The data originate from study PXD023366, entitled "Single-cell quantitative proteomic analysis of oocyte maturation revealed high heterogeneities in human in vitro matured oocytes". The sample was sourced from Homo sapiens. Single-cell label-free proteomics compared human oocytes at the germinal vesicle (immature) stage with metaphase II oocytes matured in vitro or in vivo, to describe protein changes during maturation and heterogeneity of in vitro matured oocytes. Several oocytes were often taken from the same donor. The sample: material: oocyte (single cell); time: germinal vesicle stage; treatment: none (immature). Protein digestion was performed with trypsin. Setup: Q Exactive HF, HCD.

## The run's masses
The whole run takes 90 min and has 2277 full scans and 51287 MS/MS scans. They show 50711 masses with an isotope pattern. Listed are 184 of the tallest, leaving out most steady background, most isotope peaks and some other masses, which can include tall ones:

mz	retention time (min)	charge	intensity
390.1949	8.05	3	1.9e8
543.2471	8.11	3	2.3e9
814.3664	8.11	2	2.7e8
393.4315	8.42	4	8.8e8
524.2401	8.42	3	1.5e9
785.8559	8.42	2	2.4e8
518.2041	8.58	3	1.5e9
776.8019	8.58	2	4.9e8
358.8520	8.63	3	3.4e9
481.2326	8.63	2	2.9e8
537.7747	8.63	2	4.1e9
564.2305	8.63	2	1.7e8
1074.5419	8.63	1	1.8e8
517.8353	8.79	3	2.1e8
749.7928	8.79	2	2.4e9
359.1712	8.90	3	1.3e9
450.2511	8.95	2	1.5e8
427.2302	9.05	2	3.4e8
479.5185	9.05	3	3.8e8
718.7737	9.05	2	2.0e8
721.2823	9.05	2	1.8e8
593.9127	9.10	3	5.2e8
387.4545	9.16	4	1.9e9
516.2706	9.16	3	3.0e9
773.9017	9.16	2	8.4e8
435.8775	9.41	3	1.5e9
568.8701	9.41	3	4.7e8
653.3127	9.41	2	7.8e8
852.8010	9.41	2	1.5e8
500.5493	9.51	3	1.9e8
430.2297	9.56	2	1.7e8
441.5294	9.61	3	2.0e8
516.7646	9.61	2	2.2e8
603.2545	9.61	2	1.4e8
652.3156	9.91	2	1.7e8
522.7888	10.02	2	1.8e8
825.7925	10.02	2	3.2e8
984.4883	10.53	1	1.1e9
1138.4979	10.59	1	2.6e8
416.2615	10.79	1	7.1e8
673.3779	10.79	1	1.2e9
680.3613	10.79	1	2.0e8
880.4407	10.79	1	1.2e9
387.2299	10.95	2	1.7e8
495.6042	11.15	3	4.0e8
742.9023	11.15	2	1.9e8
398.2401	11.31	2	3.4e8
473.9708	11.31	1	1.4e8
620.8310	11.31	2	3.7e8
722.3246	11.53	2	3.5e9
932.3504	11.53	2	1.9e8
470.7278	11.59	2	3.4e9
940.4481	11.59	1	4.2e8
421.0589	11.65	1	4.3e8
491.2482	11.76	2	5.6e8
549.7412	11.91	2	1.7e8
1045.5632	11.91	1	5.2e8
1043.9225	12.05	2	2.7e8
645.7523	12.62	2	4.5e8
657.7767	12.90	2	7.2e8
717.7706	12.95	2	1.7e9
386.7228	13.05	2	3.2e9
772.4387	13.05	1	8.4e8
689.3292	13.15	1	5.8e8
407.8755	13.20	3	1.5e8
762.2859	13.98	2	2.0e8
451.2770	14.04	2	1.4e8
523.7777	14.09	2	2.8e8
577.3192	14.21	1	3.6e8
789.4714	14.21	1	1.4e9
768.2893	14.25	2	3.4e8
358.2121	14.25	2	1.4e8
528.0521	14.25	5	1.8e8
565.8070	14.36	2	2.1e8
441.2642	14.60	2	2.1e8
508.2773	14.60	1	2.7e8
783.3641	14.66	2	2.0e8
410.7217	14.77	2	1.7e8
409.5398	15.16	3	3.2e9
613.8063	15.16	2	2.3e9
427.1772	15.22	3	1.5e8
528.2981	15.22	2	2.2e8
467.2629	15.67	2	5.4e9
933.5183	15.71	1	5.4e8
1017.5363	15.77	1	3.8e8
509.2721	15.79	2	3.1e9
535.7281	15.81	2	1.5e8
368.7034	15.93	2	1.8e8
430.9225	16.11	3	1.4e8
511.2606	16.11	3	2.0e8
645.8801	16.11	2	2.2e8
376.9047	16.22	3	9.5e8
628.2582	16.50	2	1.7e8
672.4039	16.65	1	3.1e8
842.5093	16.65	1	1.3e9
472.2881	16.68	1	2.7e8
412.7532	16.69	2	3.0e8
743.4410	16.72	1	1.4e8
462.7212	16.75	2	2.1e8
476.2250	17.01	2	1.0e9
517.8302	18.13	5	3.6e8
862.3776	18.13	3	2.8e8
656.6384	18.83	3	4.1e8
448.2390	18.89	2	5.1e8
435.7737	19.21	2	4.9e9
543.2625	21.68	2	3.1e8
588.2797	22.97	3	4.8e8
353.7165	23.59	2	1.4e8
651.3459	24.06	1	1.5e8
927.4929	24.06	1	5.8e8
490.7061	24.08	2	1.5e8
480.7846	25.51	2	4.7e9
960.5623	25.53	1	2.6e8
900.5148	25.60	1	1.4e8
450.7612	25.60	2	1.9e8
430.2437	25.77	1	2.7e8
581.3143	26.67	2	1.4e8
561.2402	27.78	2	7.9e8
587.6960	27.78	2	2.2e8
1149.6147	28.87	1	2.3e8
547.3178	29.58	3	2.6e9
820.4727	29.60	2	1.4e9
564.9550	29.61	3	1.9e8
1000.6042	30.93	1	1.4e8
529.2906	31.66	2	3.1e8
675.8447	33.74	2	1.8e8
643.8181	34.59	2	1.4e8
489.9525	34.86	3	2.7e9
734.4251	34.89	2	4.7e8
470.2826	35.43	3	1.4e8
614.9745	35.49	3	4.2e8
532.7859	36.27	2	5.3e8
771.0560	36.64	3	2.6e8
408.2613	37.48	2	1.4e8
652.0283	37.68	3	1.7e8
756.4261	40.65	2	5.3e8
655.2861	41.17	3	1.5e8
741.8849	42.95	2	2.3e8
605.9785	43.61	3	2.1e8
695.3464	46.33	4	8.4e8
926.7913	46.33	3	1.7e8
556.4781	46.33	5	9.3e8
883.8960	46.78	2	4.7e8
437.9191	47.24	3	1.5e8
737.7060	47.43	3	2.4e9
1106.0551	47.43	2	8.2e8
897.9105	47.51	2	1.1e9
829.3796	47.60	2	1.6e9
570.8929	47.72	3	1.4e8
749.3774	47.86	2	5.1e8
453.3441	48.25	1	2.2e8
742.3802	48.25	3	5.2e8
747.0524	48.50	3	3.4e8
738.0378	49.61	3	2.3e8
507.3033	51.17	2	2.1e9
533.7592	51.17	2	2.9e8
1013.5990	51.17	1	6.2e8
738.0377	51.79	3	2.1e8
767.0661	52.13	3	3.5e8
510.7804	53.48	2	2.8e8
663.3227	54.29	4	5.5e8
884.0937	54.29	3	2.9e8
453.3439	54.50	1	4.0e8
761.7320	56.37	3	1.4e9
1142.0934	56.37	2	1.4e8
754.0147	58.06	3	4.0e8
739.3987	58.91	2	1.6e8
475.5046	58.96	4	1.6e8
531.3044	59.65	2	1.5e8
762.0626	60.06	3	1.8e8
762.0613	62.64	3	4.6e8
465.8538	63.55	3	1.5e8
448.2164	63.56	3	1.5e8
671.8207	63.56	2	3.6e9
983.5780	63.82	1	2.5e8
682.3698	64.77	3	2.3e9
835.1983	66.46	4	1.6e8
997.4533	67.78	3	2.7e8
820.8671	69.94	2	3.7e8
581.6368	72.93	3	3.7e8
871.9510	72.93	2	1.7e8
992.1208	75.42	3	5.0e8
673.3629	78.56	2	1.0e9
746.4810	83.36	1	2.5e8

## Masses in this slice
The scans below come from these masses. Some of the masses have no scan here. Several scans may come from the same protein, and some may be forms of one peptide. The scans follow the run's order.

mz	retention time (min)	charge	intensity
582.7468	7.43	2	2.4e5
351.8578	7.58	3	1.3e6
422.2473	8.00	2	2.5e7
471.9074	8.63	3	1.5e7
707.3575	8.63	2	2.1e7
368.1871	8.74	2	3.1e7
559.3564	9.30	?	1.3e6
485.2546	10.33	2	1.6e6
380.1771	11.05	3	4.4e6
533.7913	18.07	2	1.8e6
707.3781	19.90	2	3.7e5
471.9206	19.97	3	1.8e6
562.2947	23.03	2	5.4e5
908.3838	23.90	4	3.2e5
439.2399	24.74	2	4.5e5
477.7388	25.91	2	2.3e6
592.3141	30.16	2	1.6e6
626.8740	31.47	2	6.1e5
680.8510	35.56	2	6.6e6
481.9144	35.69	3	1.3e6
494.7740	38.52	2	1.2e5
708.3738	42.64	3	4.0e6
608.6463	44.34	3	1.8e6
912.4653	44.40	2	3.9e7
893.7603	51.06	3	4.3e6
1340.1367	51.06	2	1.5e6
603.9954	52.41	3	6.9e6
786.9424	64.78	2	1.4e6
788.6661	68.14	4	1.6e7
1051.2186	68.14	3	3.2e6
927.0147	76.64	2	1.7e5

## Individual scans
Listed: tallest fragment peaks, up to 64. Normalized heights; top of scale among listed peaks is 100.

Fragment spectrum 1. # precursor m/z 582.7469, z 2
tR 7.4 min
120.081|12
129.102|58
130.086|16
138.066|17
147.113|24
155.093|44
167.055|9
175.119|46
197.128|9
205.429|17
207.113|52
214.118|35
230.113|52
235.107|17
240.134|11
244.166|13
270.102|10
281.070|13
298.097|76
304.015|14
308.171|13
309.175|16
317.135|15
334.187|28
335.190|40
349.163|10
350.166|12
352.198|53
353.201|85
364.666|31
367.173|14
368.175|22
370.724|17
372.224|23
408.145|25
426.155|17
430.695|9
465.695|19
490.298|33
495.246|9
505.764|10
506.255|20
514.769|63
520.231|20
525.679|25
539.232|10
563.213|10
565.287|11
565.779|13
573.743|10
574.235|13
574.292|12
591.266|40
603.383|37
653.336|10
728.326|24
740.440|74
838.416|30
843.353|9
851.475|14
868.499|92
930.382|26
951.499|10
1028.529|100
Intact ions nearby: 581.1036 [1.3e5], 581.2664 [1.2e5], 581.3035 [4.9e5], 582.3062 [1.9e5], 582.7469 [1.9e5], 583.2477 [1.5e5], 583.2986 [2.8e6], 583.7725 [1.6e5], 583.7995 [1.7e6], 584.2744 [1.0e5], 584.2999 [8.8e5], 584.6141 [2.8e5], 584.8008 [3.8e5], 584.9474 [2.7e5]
Fragment assignments:
120.081: imm(F)
175.119: y1
207.113: a2
235.107: b2
364.666: y6 2+
465.695: y8 2+
520.231: y4
539.232: y9 2+
573.743: p-H2O 2+
591.266: y5
728.326: y6
843.353: y7
930.382: y8
Peptide call: SFSDHAQC(cam)GR
Certainty: 99%
Protein: Protein N-terminal asparagine amidohydrolase (NTAN1, Q96AB6)

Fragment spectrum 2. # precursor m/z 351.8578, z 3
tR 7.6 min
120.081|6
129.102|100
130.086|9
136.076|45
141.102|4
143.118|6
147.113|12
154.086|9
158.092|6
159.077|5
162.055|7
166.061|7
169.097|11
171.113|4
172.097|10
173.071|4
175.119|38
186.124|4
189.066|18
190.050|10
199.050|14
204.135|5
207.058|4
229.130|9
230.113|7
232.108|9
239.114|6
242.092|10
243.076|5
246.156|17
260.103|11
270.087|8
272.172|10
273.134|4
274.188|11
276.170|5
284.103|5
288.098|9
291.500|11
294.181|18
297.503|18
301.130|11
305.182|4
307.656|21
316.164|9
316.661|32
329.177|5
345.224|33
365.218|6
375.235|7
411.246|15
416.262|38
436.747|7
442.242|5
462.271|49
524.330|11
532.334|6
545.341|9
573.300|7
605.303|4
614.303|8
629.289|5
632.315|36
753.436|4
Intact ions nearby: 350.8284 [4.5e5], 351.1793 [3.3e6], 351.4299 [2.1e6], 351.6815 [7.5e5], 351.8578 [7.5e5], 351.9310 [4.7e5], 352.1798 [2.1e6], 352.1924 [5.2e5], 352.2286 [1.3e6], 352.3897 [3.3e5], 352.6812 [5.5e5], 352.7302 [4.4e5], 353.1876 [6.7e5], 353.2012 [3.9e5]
Fragment assignments:
136.076: imm(Y)
158.092: y1-NH3
175.119: y1
273.134: a2
274.188: y2
297.503: y7 3+
301.130: b2
411.246: y3
436.747: y7-H2O 2+
524.330: y4
753.436: y6
Peptide call: YHTQIHVR
Certainty: 99%
Protein: WD repeat-containing protein 44 (WDR44, Q5JSH3)

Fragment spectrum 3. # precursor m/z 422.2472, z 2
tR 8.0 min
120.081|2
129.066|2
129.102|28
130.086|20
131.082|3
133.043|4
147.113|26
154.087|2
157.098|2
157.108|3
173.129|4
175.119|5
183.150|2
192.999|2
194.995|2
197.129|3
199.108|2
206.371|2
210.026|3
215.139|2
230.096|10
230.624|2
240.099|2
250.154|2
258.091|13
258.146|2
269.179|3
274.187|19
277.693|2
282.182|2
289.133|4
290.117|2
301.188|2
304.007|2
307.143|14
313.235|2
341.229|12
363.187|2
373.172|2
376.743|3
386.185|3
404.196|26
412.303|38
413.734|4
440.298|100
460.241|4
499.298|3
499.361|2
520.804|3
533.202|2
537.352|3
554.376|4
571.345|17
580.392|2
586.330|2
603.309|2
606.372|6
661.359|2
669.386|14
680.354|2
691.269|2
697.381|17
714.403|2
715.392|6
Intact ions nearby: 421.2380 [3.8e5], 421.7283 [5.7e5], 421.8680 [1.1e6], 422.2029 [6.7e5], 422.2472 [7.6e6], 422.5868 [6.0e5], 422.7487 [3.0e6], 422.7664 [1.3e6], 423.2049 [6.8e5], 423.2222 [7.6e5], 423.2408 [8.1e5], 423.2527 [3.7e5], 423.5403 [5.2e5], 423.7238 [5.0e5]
Fragment assignments:
129.102: y1-H2O
130.086: y1-NH3
133.043: imm(C(cam))
147.113: y1
197.129: VP internal
230.096: PC(cam)-CO internal
258.091: PC(cam) internal
269.179: b5 2+
289.133: y2-H2O
290.117: y2-NH3
307.143: y2
313.235: a3
341.229: b3
386.185: y3-H2O
404.196: y3
412.303: a4
413.734: p-NH3 2+
440.298: b4
537.352: b5
669.386: a6
680.354: b6-NH3
697.381: b6
Peptide call: RLAVPC(cam)K
Certainty: 95%
Protein: Transducin-like enhancer protein 6 (TLE6, Q9H808)

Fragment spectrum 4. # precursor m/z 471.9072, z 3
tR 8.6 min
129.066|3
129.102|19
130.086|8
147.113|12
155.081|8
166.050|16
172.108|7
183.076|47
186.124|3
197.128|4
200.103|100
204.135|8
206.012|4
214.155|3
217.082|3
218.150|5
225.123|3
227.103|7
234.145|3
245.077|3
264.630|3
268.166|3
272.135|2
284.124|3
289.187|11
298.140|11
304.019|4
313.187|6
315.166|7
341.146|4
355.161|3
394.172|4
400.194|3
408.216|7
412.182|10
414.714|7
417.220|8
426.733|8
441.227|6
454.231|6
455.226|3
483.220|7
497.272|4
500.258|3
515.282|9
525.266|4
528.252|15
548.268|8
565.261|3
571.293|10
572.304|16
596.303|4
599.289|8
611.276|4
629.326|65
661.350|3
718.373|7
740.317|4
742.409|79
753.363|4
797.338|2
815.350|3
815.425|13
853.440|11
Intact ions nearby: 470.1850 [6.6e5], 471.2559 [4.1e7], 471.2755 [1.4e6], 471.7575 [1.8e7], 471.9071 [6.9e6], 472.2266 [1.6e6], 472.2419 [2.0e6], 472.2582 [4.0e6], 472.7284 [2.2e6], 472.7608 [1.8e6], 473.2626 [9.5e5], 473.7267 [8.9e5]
Fragment assignments:
129.102: y1-H2O
130.086: y1-NH3
147.113: y1
234.145: y2
264.630: b4 2+
272.135: b2
400.194: b3
408.216: y8 2+
500.258: a4
528.252: b4
548.268: y5
571.293: a5
599.289: b5
661.350: y6
718.373: y7
753.363: b7
815.425: y8
Peptide call: DRQQAPGLGQESK
Certainty: 90%
Protein: Transducin-like enhancer protein 6 (TLE6, Q9H808)
Likely also present: AQLGGPEAAK [z=2] - b2 200.103, y2 218.150, y3 289.187, b3 313.187, y5 515.282, y6 572.304, y7 629.326, y8 742.409

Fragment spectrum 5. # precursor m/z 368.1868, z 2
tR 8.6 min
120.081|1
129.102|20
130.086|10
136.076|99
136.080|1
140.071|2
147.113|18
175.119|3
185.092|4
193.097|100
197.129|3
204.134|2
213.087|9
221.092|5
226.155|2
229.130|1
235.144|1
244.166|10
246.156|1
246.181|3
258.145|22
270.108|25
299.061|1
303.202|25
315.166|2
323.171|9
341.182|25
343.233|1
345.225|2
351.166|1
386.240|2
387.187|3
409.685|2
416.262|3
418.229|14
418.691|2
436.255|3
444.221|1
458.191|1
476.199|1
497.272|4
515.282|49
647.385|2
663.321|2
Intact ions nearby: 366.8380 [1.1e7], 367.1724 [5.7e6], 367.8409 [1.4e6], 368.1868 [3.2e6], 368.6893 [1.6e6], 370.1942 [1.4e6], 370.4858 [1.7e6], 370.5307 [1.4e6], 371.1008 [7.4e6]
Fragment assignments:
129.102: y1-H2O
130.086: y1-NH3
136.076: imm(Y)
147.113: y1
185.092: PD-CO internal
193.097: a2
213.087: PD internal
221.092: b2
246.181: y2
258.145: y5 2+
270.108: PDG internal
303.202: y3
418.229: y4
497.272: y5-H2O
515.282: y5
Peptide call: GYPDGVK
Certainty: 98%
Protein: Transducin-like enhancer protein 6 (TLE6, Q9H808)

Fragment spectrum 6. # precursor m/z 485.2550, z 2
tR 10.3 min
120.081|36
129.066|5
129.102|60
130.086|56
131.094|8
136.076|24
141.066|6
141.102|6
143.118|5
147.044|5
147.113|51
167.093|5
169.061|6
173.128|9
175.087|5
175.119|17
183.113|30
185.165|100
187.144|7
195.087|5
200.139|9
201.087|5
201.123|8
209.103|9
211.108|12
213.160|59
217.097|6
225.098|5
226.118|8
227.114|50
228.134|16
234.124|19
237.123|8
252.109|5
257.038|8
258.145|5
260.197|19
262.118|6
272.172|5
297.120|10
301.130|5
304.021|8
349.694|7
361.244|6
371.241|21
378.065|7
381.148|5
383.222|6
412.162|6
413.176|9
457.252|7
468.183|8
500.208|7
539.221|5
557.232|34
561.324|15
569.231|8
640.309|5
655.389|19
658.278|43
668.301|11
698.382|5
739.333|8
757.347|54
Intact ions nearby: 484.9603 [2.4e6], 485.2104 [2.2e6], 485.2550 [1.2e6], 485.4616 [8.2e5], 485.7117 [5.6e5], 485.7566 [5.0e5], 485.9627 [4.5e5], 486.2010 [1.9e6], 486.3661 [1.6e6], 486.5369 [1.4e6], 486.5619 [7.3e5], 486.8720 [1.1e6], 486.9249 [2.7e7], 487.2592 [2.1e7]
Fragment assignments:
185.165: a2
209.103: y2-H2O
213.160: b2
227.114: y2
258.145: VTG internal
413.176: y4
500.208: y5
539.221: y6-H2O
557.232: y6
658.278: y7
739.333: y8-H2O
757.347: y8
Peptide call: LVVTGSGEHA
Certainty: 99%
Protein: Transducin-like enhancer protein 6 (TLE6, Q9H808)

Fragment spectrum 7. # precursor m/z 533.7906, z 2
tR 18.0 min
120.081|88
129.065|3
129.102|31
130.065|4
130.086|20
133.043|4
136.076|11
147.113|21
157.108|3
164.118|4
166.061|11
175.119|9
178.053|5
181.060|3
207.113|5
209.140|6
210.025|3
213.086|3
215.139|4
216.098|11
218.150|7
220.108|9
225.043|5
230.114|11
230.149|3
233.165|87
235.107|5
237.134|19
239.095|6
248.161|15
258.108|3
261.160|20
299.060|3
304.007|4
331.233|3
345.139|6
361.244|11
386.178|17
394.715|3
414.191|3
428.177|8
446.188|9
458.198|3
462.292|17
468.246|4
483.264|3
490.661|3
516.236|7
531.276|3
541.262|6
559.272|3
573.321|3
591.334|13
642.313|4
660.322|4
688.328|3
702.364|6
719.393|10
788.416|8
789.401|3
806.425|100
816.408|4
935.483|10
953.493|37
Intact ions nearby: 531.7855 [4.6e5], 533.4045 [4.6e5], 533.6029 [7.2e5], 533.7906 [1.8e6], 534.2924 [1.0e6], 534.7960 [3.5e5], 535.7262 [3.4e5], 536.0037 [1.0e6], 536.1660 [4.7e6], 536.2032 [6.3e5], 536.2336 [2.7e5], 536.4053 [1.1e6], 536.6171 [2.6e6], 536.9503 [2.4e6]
Fragment assignments:
120.081: imm(F)
129.102: y1-H2O
130.086: y1-NH3
147.113: y1
207.113: FS-CO internal
215.139: TL internal
216.098: SQ internal
230.114: QE-CO internal
230.149: y2-H2O
233.165: a2
235.107: FS internal
248.161: y2
258.108: QE internal
261.160: b2
345.139: SQE internal
361.244: y3
394.715: y7-H2O 2+
446.188: SQET internal
462.292: y4
468.246: y8-H2O 2+
573.321: y5-H2O
591.334: y5
688.328: b6-H2O
702.364: y6-NH3
719.393: y6
788.416: y7-H2O
789.401: y7-NH3
806.425: y7
935.483: y8-H2O
953.493: y8
Peptide call: IFSQETLTK
Certainty: 90%
Protein: Prenylcysteine oxidase 1 (PCYOX1, Q9UHG3)

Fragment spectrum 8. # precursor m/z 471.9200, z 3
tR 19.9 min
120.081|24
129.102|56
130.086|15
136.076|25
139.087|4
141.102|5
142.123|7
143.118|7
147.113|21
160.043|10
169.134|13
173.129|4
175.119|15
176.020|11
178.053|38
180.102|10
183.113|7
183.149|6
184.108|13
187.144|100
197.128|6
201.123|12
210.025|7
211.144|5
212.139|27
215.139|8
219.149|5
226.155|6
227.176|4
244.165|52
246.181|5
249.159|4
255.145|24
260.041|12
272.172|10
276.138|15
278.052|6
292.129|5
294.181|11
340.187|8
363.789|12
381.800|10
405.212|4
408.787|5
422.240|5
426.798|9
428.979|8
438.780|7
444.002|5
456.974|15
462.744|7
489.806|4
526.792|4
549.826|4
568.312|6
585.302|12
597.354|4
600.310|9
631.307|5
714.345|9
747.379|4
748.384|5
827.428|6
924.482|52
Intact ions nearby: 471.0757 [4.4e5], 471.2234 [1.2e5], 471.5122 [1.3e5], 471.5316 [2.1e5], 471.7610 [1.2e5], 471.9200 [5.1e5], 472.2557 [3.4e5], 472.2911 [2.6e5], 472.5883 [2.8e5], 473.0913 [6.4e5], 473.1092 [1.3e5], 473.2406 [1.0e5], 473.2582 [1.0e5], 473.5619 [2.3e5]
Fragment assignments:
120.081: imm(F)
129.102: y1-H2O
130.086: y1-NH3
136.076: imm(Y)
147.113: y1
187.144: a2
197.128: b2-H2O
215.139: b2
294.181: y2
340.187: PLE internal
405.212: y3-NH3
422.240: y3
462.744: y7 2+
526.792: y8 2+
568.312: y9-CH4SO 2+
585.302: y4
600.310: y9 2+
631.307: PLEYQ internal
714.345: y5
827.428: y6
924.482: y7
Peptide call: TIM(ox)KPLEYQFK
Certainty: 99%
Protein: Transducin-like enhancer protein 6 (TLE6, Q9H808)

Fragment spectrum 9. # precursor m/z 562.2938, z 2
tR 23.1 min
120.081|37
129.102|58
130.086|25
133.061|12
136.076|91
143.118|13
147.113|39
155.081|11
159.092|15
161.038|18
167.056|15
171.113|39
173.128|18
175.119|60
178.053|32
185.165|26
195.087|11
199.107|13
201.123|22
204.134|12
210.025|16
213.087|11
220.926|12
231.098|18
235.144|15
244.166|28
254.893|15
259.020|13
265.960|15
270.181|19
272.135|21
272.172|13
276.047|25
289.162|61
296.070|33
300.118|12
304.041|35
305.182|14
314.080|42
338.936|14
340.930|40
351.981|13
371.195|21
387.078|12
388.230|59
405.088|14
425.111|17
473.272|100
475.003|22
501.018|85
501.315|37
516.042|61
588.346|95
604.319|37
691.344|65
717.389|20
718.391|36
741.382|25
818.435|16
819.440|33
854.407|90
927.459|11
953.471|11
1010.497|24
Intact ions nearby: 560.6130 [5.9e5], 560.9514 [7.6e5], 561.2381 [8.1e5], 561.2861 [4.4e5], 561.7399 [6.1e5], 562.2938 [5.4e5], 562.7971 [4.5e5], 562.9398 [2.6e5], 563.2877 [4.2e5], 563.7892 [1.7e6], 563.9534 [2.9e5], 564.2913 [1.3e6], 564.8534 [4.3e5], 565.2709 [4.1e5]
Fragment assignments:
129.102: y1-H2O
130.086: y1-NH3
136.076: imm(Y)
143.118: a2
147.113: y1
171.113: b2
270.181: b3
305.182: y3
473.272: y5
691.344: y7
854.407: y8
953.471: y9
1010.497: y10
Peptide call: LGVYSMPAGTK
Certainty: 99%
Protein: Transducin-like enhancer protein 6 (TLE6, Q9H808)

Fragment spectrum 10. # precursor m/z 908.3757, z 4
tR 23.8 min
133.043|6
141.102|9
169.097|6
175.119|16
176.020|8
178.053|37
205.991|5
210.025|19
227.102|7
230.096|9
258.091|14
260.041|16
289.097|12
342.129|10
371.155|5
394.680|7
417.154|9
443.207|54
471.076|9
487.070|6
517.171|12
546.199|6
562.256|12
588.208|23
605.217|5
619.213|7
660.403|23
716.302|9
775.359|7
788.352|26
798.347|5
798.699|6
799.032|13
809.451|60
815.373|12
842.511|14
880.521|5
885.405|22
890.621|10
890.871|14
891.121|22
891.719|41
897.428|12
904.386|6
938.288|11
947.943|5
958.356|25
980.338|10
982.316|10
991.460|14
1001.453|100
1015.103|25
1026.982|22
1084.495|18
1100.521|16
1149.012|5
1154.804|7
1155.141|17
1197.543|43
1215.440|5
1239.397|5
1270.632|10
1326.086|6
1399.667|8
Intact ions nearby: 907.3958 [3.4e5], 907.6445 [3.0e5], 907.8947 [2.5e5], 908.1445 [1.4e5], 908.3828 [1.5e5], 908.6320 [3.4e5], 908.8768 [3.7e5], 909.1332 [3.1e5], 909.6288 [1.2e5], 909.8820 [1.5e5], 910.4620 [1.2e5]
Fragment assignments:
133.043: imm(C(cam))
141.102: a2
169.097: b2
175.119: y1
342.129: PED internal
371.155: DPGT internal
394.680: y7 2+
443.207: y8 2+
517.171: PGSC(cam)D internal
562.256: y5
588.208: b6
788.352: y7
798.699: y23 3+
799.032: y23 3+ M+1
885.405: y8
890.621: y34 4+
890.871: y34 4+ M+1
891.121: y34 4+ M+2
897.428: y17 2+
947.943: y18 2+
980.338: b10
991.460: y19 2+
1015.103: y29 3+
1026.982: y20 2+
1084.495: y21 2+
1149.012: y22 2+
1154.804: y33 3+
1155.141: y33 3+ M+1
1197.543: y23 2+
1326.086: y25 2+
Peptide call: APGSC(cam)DPGTDPC(cam)PEDASTPRPPEASSSPPEGSQDR + a sodium ion in place of a proton (+21.982 Da) (site open)
Certainty: 40%
Protein: Transducin-like enhancer protein 6 (TLE6, Q9H808), if the peptide is right

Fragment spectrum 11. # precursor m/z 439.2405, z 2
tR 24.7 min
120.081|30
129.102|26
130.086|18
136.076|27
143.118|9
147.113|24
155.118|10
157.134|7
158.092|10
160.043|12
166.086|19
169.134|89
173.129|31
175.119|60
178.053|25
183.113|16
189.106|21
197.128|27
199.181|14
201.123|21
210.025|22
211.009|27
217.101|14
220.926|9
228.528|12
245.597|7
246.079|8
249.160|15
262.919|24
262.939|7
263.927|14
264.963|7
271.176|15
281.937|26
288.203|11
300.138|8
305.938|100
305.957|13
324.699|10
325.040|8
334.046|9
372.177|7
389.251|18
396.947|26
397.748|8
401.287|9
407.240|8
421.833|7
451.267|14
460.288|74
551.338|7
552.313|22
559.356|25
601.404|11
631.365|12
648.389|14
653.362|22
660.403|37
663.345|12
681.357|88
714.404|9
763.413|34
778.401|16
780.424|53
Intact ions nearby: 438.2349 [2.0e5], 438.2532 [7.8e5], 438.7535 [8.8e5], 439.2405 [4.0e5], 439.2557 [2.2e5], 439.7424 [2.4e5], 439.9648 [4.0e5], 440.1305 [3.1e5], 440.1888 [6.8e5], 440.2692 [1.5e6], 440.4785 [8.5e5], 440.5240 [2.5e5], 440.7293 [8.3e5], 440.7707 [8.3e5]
Fragment assignments:
136.076: imm(Y)
158.092: y1-NH3
169.134: a2
175.119: y1
197.128: b2
271.176: y2-NH3
288.203: y2
451.267: y3
552.313: y4
663.345: y5-H2O
681.357: y5
780.424: y6
Peptide call: PVETYIR
Certainty: 99%
Protein: Quinone oxidoreductase (CRYZ, Q08257)

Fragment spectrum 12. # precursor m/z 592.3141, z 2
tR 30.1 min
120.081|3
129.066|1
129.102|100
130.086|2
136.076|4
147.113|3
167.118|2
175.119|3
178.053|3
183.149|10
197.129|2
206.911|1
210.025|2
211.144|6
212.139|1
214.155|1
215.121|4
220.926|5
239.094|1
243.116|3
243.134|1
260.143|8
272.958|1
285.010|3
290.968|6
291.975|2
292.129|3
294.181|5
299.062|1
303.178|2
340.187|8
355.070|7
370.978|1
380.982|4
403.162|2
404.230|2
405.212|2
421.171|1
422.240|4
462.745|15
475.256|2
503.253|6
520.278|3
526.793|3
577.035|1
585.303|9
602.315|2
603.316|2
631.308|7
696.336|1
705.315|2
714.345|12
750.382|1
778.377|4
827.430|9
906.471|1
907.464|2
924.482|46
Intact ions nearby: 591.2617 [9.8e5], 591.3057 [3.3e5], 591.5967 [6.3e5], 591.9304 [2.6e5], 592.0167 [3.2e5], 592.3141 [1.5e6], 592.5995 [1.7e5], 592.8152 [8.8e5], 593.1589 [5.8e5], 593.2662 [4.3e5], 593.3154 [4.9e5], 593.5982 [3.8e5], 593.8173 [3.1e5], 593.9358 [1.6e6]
Relative to scan 8, this peptide measures about 230.12 Da lighter. The peaks in common include that scan's y2, y3, y4, y5, y6, y7, y7 2+ and y8 2+.
Fragment assignments:
120.081: imm(F)
129.102: y1-H2O
130.086: y1-NH3
136.076: imm(Y)
147.113: y1
243.116: b2-NH3
260.143: b2
294.181: y2
340.187: PLE internal
403.162: EYQ-H2O internal
404.230: y3-H2O
405.212: y3-NH3
421.171: EYQ internal
422.240: y3
462.745: y7 2+
503.253: PLEY internal
526.793: y8 2+
585.303: y4
631.308: PLEYQ internal
696.336: y5-H2O
714.345: y5
778.377: PLEYQF internal
827.430: y6
906.471: y7-H2O
907.464: y7-NH3
924.482: y7
Peptide call: MKPLEYQFK
Certainty: 99%
Protein: Transducin-like enhancer protein 6 (TLE6, Q9H808)

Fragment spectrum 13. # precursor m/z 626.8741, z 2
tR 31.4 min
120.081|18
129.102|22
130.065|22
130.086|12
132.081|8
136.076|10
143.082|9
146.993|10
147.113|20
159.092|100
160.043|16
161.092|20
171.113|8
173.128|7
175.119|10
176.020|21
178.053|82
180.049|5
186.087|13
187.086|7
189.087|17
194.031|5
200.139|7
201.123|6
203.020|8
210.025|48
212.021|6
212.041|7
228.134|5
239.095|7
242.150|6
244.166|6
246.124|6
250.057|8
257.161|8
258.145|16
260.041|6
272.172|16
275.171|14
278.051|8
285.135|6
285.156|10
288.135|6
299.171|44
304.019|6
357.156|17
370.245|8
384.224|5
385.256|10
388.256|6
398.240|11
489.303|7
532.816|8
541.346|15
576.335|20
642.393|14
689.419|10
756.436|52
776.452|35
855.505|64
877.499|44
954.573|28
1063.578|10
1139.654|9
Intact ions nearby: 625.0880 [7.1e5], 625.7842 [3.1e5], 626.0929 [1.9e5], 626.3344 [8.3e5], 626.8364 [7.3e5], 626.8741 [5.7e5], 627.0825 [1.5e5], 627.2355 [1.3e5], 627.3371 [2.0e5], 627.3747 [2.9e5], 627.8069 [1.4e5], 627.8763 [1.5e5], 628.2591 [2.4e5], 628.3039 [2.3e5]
Fragment assignments:
171.113: b2
175.119: y1
258.145: TGV internal
272.172: y2
285.156: GQV internal
299.171: b3
370.245: a4
384.224: GQVV internal
385.256: y3
398.240: b4
532.816: y10-H2O 2+
541.346: y5
642.393: y6
756.436: y7
855.505: y8
954.573: y9
1139.654: y11
Peptide call: IGQVVNTGVLPR
Certainty: 99%
Protein: Importin subunit alpha-8 (KPNA7, A9QM74)
Likely also present: TSWTSLSTIQK [z=2] - y1 147.113, b2 189.087, y2 275.171, y3 388.256, y4 489.303, y5 576.335, y6 689.419, y7 776.452, y8 877.499, y9 1063.578

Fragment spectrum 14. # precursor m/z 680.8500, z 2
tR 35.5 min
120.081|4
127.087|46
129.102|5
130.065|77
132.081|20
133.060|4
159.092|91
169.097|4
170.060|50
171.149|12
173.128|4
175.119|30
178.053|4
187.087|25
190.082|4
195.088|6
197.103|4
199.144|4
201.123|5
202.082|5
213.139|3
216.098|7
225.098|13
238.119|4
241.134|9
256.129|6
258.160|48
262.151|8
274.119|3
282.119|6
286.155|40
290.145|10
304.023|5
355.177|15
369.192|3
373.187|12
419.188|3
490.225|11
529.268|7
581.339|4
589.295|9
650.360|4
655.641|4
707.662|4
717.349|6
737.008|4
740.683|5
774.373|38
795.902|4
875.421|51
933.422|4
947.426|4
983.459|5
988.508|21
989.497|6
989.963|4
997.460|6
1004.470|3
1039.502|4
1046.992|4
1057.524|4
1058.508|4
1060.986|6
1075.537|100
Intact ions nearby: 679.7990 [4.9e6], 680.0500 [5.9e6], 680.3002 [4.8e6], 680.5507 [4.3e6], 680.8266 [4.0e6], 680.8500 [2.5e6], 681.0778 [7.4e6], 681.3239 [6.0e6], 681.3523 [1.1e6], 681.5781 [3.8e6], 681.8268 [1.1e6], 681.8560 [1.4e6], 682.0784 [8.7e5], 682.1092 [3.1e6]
Fragment assignments:
159.092: imm(W)
173.128: SL-CO internal
175.119: y1
201.123: SL internal
258.160: a2
274.119: WS internal
286.155: b2
290.145: y2
355.177: b3-H2O
373.187: b3
419.188: y3
490.225: y4
529.268: y10-H2O 2+
589.295: y5
717.349: y6
774.373: y7
875.421: y8
988.508: y9
1057.524: y10-H2O
1058.508: y10-NH3
1075.537: y10
Peptide call: VWSLTGQVAEDR
Certainty: 98%
Protein: Transducin-like enhancer protein 6 (TLE6, Q9H808)

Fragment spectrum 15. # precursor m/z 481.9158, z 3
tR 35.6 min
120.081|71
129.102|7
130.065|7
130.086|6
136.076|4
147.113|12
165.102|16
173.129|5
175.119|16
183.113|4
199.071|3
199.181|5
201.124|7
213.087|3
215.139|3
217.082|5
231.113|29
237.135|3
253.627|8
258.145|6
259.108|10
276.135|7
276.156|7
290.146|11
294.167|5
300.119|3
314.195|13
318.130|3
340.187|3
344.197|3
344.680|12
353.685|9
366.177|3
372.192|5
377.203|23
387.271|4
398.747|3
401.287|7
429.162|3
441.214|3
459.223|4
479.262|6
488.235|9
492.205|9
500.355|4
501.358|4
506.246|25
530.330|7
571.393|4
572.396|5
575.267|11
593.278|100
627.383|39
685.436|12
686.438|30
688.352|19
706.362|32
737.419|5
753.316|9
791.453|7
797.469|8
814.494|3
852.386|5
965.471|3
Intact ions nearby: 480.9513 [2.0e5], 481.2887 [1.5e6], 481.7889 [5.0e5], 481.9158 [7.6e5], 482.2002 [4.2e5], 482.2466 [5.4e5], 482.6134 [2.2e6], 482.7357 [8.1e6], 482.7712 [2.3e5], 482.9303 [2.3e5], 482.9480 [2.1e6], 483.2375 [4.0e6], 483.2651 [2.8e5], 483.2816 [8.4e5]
Fragment assignments:
120.081: imm(F)
175.119: y1
215.139: a2
290.146: y2
479.262: b4
492.205: y4
753.316: y7
852.386: y8
965.471: y9
Peptide call: LEVHLVGGFSDDR
Certainty: 99%
Protein: Protein N-terminal asparagine amidohydrolase (NTAN1, Q96AB6)
Likely also present: RHPDLSIPELLR [z=3] - b2 294.167, y3 401.287, b4 506.246, y4 530.330, y5 627.383, b6 706.362

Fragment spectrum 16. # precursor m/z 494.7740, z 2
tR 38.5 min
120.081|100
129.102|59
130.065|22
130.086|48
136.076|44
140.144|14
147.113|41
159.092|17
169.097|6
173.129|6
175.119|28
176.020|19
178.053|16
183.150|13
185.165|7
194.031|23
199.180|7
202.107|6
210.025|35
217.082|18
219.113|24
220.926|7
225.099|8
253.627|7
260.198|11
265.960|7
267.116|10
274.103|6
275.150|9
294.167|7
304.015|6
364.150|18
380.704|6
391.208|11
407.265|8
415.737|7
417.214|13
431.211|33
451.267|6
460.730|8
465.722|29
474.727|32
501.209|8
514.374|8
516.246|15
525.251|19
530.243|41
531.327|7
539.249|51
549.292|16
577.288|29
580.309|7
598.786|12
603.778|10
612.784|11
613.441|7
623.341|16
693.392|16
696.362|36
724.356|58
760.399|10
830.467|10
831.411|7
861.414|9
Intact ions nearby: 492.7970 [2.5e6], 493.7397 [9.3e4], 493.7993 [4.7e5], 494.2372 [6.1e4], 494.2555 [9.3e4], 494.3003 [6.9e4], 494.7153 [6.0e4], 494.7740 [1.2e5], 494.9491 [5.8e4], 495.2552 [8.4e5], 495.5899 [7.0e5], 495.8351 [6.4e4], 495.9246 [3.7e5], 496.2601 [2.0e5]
Fragment assignments:
175.119: y1
274.103: b3
415.737: y7 2+
531.327: y4
830.467: y7
Peptide call: ASDALDKIR
Certainty: 30%
Protein: Endoplasmin (HSP90B1, P14625) (or a close relative), if the peptide is right

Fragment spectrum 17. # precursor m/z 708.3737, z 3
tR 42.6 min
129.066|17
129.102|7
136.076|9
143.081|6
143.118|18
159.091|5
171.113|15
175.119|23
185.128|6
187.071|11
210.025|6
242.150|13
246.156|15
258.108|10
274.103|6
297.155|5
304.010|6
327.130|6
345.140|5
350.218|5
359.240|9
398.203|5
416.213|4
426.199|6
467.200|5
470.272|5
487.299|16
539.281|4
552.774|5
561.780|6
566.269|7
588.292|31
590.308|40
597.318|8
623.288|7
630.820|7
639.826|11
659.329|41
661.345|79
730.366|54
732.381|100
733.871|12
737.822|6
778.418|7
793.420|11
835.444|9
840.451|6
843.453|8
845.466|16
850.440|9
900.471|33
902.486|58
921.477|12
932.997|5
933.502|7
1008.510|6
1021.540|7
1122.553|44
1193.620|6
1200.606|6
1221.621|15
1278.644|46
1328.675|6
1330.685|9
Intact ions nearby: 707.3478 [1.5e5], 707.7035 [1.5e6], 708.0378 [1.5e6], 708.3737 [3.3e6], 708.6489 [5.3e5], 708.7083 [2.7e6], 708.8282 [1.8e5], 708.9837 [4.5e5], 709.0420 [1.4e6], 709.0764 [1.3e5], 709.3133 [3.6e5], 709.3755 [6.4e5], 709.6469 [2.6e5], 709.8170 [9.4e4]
Fragment assignments:
129.066: b2
143.081: AA internal
143.118: GL-CO internal
171.113: GL internal
175.119: y1
185.128: LA internal
187.071: GE internal
242.150: QI internal
246.156: y2
258.108: b3
274.103: GES internal
327.130: b4-H2O
345.140: b4
350.218: LVH internal
359.240: y3
426.199: b5-H2O
470.272: y4-NH3
487.299: y4
539.281: b6-H2O
552.774: b13-H2O 2+
561.780: b13 2+
590.308: y5
630.820: b15-H2O 2+
639.826: b15 2+
661.345: y6
732.381: y7
793.420: b8
840.451: y18 2+
845.466: y8
850.440: b9
902.486: y9
921.477: b10
933.502: y20 2+
1008.510: b11
1122.553: b13
1193.620: a14
1221.621: b14
1278.644: b15
1330.685: y15
Peptide call: AGESVLVHGASGGVGLAACQIAR
Certainty: 99%
Protein: Quinone oxidoreductase (CRYZ, Q08257)

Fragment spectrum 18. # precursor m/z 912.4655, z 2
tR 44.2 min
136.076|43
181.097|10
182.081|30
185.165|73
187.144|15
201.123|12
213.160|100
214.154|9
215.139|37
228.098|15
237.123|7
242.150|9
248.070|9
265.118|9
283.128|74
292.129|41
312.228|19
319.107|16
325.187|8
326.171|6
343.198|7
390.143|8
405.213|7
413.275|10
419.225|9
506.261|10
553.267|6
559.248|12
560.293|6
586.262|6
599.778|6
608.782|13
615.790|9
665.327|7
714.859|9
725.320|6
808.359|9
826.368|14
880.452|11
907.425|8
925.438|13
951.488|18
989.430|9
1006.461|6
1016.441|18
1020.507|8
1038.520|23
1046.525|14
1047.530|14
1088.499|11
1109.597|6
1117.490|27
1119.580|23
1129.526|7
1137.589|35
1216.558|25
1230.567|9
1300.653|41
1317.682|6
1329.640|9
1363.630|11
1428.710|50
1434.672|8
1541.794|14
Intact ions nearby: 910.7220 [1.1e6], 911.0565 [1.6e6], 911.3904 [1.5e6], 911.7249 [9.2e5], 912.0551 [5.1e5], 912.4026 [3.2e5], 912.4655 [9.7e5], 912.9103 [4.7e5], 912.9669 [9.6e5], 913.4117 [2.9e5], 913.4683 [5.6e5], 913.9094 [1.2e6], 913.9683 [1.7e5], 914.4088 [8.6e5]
Fragment assignments:
136.076: imm(Y)
182.081: y1
185.165: a2
187.144: IT-CO internal
201.123: VT internal
213.160: b2
214.154: QI-CO internal
215.139: IT internal
242.150: QI internal
265.118: y2-H2O
283.128: y2
292.129: YQ internal
312.228: b3
325.187: QIT-H2O internal
343.198: QIT internal
405.213: YQI internal
413.275: b4
506.261: y4-H2O
560.293: b12-H2O 2+
714.859: b14 2+
880.452: b9
951.488: b10
1020.507: b11-H2O
1038.520: b11
1109.597: a12
1119.580: b12-H2O
1137.589: b12
1300.653: b13
1428.710: b14
1541.794: b15
Peptide call: LVVTGSGEHASVYQITY
Certainty: 99%
Protein: Transducin-like enhancer protein 6 (TLE6, Q9H808)

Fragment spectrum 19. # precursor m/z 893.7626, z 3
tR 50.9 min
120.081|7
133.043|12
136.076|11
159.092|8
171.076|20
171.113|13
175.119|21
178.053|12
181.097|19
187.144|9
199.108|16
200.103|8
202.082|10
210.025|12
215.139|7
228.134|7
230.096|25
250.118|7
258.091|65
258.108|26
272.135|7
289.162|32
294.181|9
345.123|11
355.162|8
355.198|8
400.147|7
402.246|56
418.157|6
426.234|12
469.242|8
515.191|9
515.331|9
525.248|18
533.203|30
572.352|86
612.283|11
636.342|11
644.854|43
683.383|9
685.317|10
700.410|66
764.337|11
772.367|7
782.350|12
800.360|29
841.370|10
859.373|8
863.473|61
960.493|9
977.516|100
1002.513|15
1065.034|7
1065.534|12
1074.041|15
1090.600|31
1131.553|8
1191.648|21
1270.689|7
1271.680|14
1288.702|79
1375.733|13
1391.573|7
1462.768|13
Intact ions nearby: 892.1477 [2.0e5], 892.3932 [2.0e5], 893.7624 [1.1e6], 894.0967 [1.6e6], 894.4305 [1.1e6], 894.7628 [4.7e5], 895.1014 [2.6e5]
Fragment assignments:
133.043: imm(C(cam))
136.076: imm(Y)
171.076: b2-H2O
171.113: GI internal
175.119: y1
181.097: PT-H2O internal
187.144: TL-CO internal
199.108: PT internal
202.082: SN internal
215.139: TL internal
228.134: LN internal
230.096: PC(cam)-CO internal
258.091: PC(cam) internal
258.108: b3-H2O
272.135: y2-NH3
289.162: y2
345.123: SPC(cam) internal
355.162: b4-H2O
355.198: PGIS internal
402.246: y3
418.157: SNSE internal
426.234: PTLN internal
469.242: PGISN internal
515.191: b5-H2O
515.331: y4
525.248: PC(cam)PGI internal
533.203: b5
572.352: y5
612.283: PC(cam)PGIS internal
636.342: y11-NH3 2+
644.854: y11 2+
683.383: y6-NH3
700.410: y6
772.367: a8
782.350: b8-H2O
800.360: b8
863.473: y7
960.493: y8-NH3
977.516: y8
1065.034: y20-H2O 2+
1065.534: y20-NH3 2+
1074.041: y20 2+
1090.600: y9
1191.648: y10
1270.689: y11-H2O
1271.680: y11-NH3
1288.702: y11
1375.733: y12
1391.573: b14
1462.768: y13
Peptide call: STSPC(cam)PGISNSESSPTLNYQGILNR
Certainty: 99%
Protein: Transducin-like enhancer protein 6 (TLE6, Q9H808)

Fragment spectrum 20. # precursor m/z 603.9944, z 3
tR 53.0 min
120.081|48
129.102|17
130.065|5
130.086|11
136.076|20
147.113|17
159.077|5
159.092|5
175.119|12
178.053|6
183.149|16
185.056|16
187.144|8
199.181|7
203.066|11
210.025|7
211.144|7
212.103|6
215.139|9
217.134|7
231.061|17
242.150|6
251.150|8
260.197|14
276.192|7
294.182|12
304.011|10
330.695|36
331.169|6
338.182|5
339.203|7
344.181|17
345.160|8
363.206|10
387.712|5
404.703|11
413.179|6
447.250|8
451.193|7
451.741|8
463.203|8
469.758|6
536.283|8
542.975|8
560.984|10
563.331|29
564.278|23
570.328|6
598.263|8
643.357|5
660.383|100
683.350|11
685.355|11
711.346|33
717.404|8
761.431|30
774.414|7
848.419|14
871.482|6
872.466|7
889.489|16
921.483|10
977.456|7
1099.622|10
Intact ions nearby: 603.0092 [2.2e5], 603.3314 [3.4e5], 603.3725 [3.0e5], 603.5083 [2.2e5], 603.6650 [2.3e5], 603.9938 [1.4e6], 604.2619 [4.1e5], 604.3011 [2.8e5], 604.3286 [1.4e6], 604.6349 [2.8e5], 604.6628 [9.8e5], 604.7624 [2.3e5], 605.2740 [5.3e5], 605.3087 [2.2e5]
Fragment assignments:
120.081: imm(F)
175.119: y1
183.149: LP-CO internal
211.144: LP internal
217.134: a2
242.150: IQ internal
251.150: HL internal
330.695: y6 2+
338.182: SHL internal
339.203: PIQ internal
404.703: b7 2+
451.193: PESH internal
563.331: y5
564.278: PESHL internal
598.263: b5
643.357: y6-NH3
660.383: y6
683.350: a6
711.346: b6
761.431: y7
774.414: y14-H2O 2+
871.482: y8-H2O
872.466: y8-NH3
889.489: y8
921.483: b8
1099.622: y10
Peptide call: FPESHLPIQTPGAFLR
Certainty: 99%
Protein: Transducin-like enhancer protein 6 (TLE6, Q9H808)

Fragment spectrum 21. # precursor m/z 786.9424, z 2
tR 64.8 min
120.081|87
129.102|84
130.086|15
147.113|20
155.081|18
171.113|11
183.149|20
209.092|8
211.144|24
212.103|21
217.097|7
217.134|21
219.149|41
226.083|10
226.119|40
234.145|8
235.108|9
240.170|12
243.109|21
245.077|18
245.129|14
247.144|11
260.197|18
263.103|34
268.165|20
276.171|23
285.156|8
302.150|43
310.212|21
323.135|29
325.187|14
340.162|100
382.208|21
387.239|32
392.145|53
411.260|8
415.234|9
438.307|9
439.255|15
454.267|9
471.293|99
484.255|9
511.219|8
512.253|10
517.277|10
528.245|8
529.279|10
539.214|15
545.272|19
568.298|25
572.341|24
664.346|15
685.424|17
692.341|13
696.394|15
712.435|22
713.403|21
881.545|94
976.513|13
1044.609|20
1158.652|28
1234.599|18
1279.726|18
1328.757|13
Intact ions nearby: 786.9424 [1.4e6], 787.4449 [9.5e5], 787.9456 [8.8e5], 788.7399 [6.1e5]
Fragment assignments:
120.081: imm(F)
129.102: y1-H2O
130.086: y1-NH3
147.113: y1
217.134: a2
245.129: b2
260.197: y2
268.165: PGI internal
285.156: GIN internal
302.150: b3
310.212: PVL internal
325.187: PNL internal
382.208: PGIN internal
387.239: a4
411.260: PVLT internal
415.234: b4
454.267: y4-NH3
471.293: y4
512.253: b5-NH3
529.279: b5
545.272: PGINY internal
572.341: y5
664.346: a6
685.424: y6
692.341: b6
713.403: y13 2+
881.545: y8
1044.609: y9
1158.652: y10
1328.757: y12
Peptide call: FPGINYPVLTPNLK
Certainty: 99%
Protein: Hydroxymethylglutaryl-CoA lyase, mitochondrial (HMGCL, P35914)

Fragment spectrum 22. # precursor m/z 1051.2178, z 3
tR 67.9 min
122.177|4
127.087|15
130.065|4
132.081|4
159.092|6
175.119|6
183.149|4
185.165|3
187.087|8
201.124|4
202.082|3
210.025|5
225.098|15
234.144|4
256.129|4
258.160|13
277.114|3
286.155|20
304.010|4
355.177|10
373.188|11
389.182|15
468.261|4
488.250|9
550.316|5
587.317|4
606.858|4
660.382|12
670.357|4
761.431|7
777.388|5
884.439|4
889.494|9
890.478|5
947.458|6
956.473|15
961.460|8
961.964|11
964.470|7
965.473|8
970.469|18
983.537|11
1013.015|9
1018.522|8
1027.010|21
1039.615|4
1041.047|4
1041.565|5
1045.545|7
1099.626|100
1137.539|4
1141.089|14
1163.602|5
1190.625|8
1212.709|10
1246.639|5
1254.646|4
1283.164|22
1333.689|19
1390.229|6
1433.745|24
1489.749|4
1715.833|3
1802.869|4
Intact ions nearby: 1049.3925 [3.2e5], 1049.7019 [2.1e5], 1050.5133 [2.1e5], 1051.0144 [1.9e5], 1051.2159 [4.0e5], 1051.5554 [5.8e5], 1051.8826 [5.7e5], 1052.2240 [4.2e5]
Against scan 20, this peptide measures about 1341.67 Da heavier. Shared peaks include scan 20's y1, y6, y7, y8 and y10.
Fragment assignments:
159.092: imm(W)
175.119: y1
201.124: SL internal
225.098: SH internal
256.129: TPG internal
258.160: a2
286.155: b2
355.177: b3-H2O
373.188: b3
468.261: b4-H2O
488.250: WSLT internal
550.316: y10 2+
587.317: b5
606.858: y11 2+
660.382: y6
761.431: y7
889.494: y8
961.460: b17-H2O 2+
961.964: b17-H2O 2+ M+1
970.469: b17 2+
983.537: y17 2+
1027.010: b18 2+
1041.047: y18 2+
1045.545: p-NH3 3+
1099.626: y10
1141.089: y20 2+
1190.625: y21 2+
1212.709: y11
1246.639: b22 2+
1254.646: y22 2+
1283.164: y23 2+
1333.689: y24 2+
1390.229: y25 2+
1433.745: y26 2+
1489.749: b13
1715.833: b15
1802.869: b16
Peptide call: VWSLTGQVAEDRFPESHLPIQTPGAFLR
Certainty: 99%
Protein: Transducin-like enhancer protein 6 (TLE6, Q9H808)

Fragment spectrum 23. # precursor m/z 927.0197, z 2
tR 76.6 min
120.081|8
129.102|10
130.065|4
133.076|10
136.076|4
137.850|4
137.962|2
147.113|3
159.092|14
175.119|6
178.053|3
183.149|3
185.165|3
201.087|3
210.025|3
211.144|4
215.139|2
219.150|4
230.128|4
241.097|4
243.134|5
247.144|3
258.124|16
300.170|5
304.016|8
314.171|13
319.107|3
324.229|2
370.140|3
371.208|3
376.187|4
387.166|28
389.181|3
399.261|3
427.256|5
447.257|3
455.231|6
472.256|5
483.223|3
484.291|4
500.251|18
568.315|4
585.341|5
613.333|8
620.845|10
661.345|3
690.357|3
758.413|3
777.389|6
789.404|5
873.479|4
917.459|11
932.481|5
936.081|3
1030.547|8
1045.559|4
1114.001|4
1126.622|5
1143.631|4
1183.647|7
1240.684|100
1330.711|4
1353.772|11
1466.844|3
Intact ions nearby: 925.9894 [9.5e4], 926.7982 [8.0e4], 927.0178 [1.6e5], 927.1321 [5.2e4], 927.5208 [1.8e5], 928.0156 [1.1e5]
Fragment assignments:
159.092: imm(W)
175.119: y1
183.149: LP-CO internal
201.087: AE internal
211.144: LP internal
215.139: EL-CO internal
230.128: a2
243.134: EL internal
258.124: b2
314.171: AEL internal
324.229: LLP internal
387.166: b3
427.256: AELL internal
472.256: a4
484.291: y4-NH3
500.251: b4
585.341: a5
613.333: b5
620.845: y10 2+
661.345: y5
789.404: y6
917.459: y7
1030.547: y8
1143.631: y9
1240.684: y10
1353.772: y11
1466.844: y12
Peptide call: WAELLPLLQQC(cam)QVVR
Certainty: 90%
Protein: Ribonuclease inhibitor (RNH1, P13489)

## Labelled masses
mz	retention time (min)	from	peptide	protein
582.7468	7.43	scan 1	SFSDHAQC(cam)GR	NTAN1
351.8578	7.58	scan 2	YHTQIHVR	WDR44
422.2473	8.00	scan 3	RLAVPC(cam)K	TLE6
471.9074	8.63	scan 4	DRQQAPGLGQESK	TLE6
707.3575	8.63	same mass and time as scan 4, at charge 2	DRQQAPGLGQESK	TLE6
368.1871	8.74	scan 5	GYPDGVK	TLE6
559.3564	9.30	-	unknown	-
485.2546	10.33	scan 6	LVVTGSGEHA	TLE6
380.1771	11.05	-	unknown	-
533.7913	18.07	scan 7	IFSQETLTK	PCYOX1
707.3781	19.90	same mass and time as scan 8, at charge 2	TIM(ox)KPLEYQFK	TLE6
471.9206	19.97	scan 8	TIM(ox)KPLEYQFK	TLE6
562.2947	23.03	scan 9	LGVYSMPAGTK	TLE6
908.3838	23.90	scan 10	APGSC(cam)DPGTDPC(cam)PEDASTPRPPEASSSPPEGSQDR + a sodium ion in place of a proton (+21.982 Da) (site open) (only a guess)	TLE6, if the peptide is right
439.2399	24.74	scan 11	PVETYIR	CRYZ
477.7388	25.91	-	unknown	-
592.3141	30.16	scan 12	MKPLEYQFK	TLE6
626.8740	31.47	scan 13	IGQVVNTGVLPR	KPNA7
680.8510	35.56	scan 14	VWSLTGQVAEDR	TLE6
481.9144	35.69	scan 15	LEVHLVGGFSDDR	NTAN1
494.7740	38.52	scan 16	ASDALDKIR (only a guess)	HSP90B1 (or a close relative), if the peptide is right
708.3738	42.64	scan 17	AGESVLVHGASGGVGLAACQIAR	CRYZ
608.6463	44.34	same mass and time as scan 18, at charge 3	LVVTGSGEHASVYQITY	TLE6
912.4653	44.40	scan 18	LVVTGSGEHASVYQITY	TLE6
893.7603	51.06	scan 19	STSPC(cam)PGISNSESSPTLNYQGILNR	TLE6
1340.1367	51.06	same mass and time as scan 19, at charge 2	STSPC(cam)PGISNSESSPTLNYQGILNR	TLE6
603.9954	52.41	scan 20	FPESHLPIQTPGAFLR	TLE6
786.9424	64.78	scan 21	FPGINYPVLTPNLK	HMGCL
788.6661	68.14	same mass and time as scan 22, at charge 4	VWSLTGQVAEDRFPESHLPIQTPGAFLR	TLE6
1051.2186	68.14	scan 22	VWSLTGQVAEDRFPESHLPIQTPGAFLR	TLE6
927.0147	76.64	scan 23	WAELLPLLQQC(cam)QVVR	RNH1

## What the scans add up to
- Scans 1 and 15: 2 peptides of Protein N-terminal asparagine amidohydrolase (NTAN1, Q96AB6). These scans cover residues 111-133 of its 310 residues.
- Scans 3, 4, 5, 6, 8, 9, 12, 14, 18, 19, 20 and 22: 12 peptides of Transducin-like enhancer protein 6 (TLE6, Q9H808). These scans cover residues 15-39, 179-191, 270-276, 311-338, 419-425, 450-460, 525-535 and 556-572 of its 572 residues. Scan 10 may belong here too.
- Scans 11 and 17: 2 peptides of Quinone oxidoreductase (CRYZ, Q08257). These scans cover residues 49-55 and 148-170 of its 329 residues.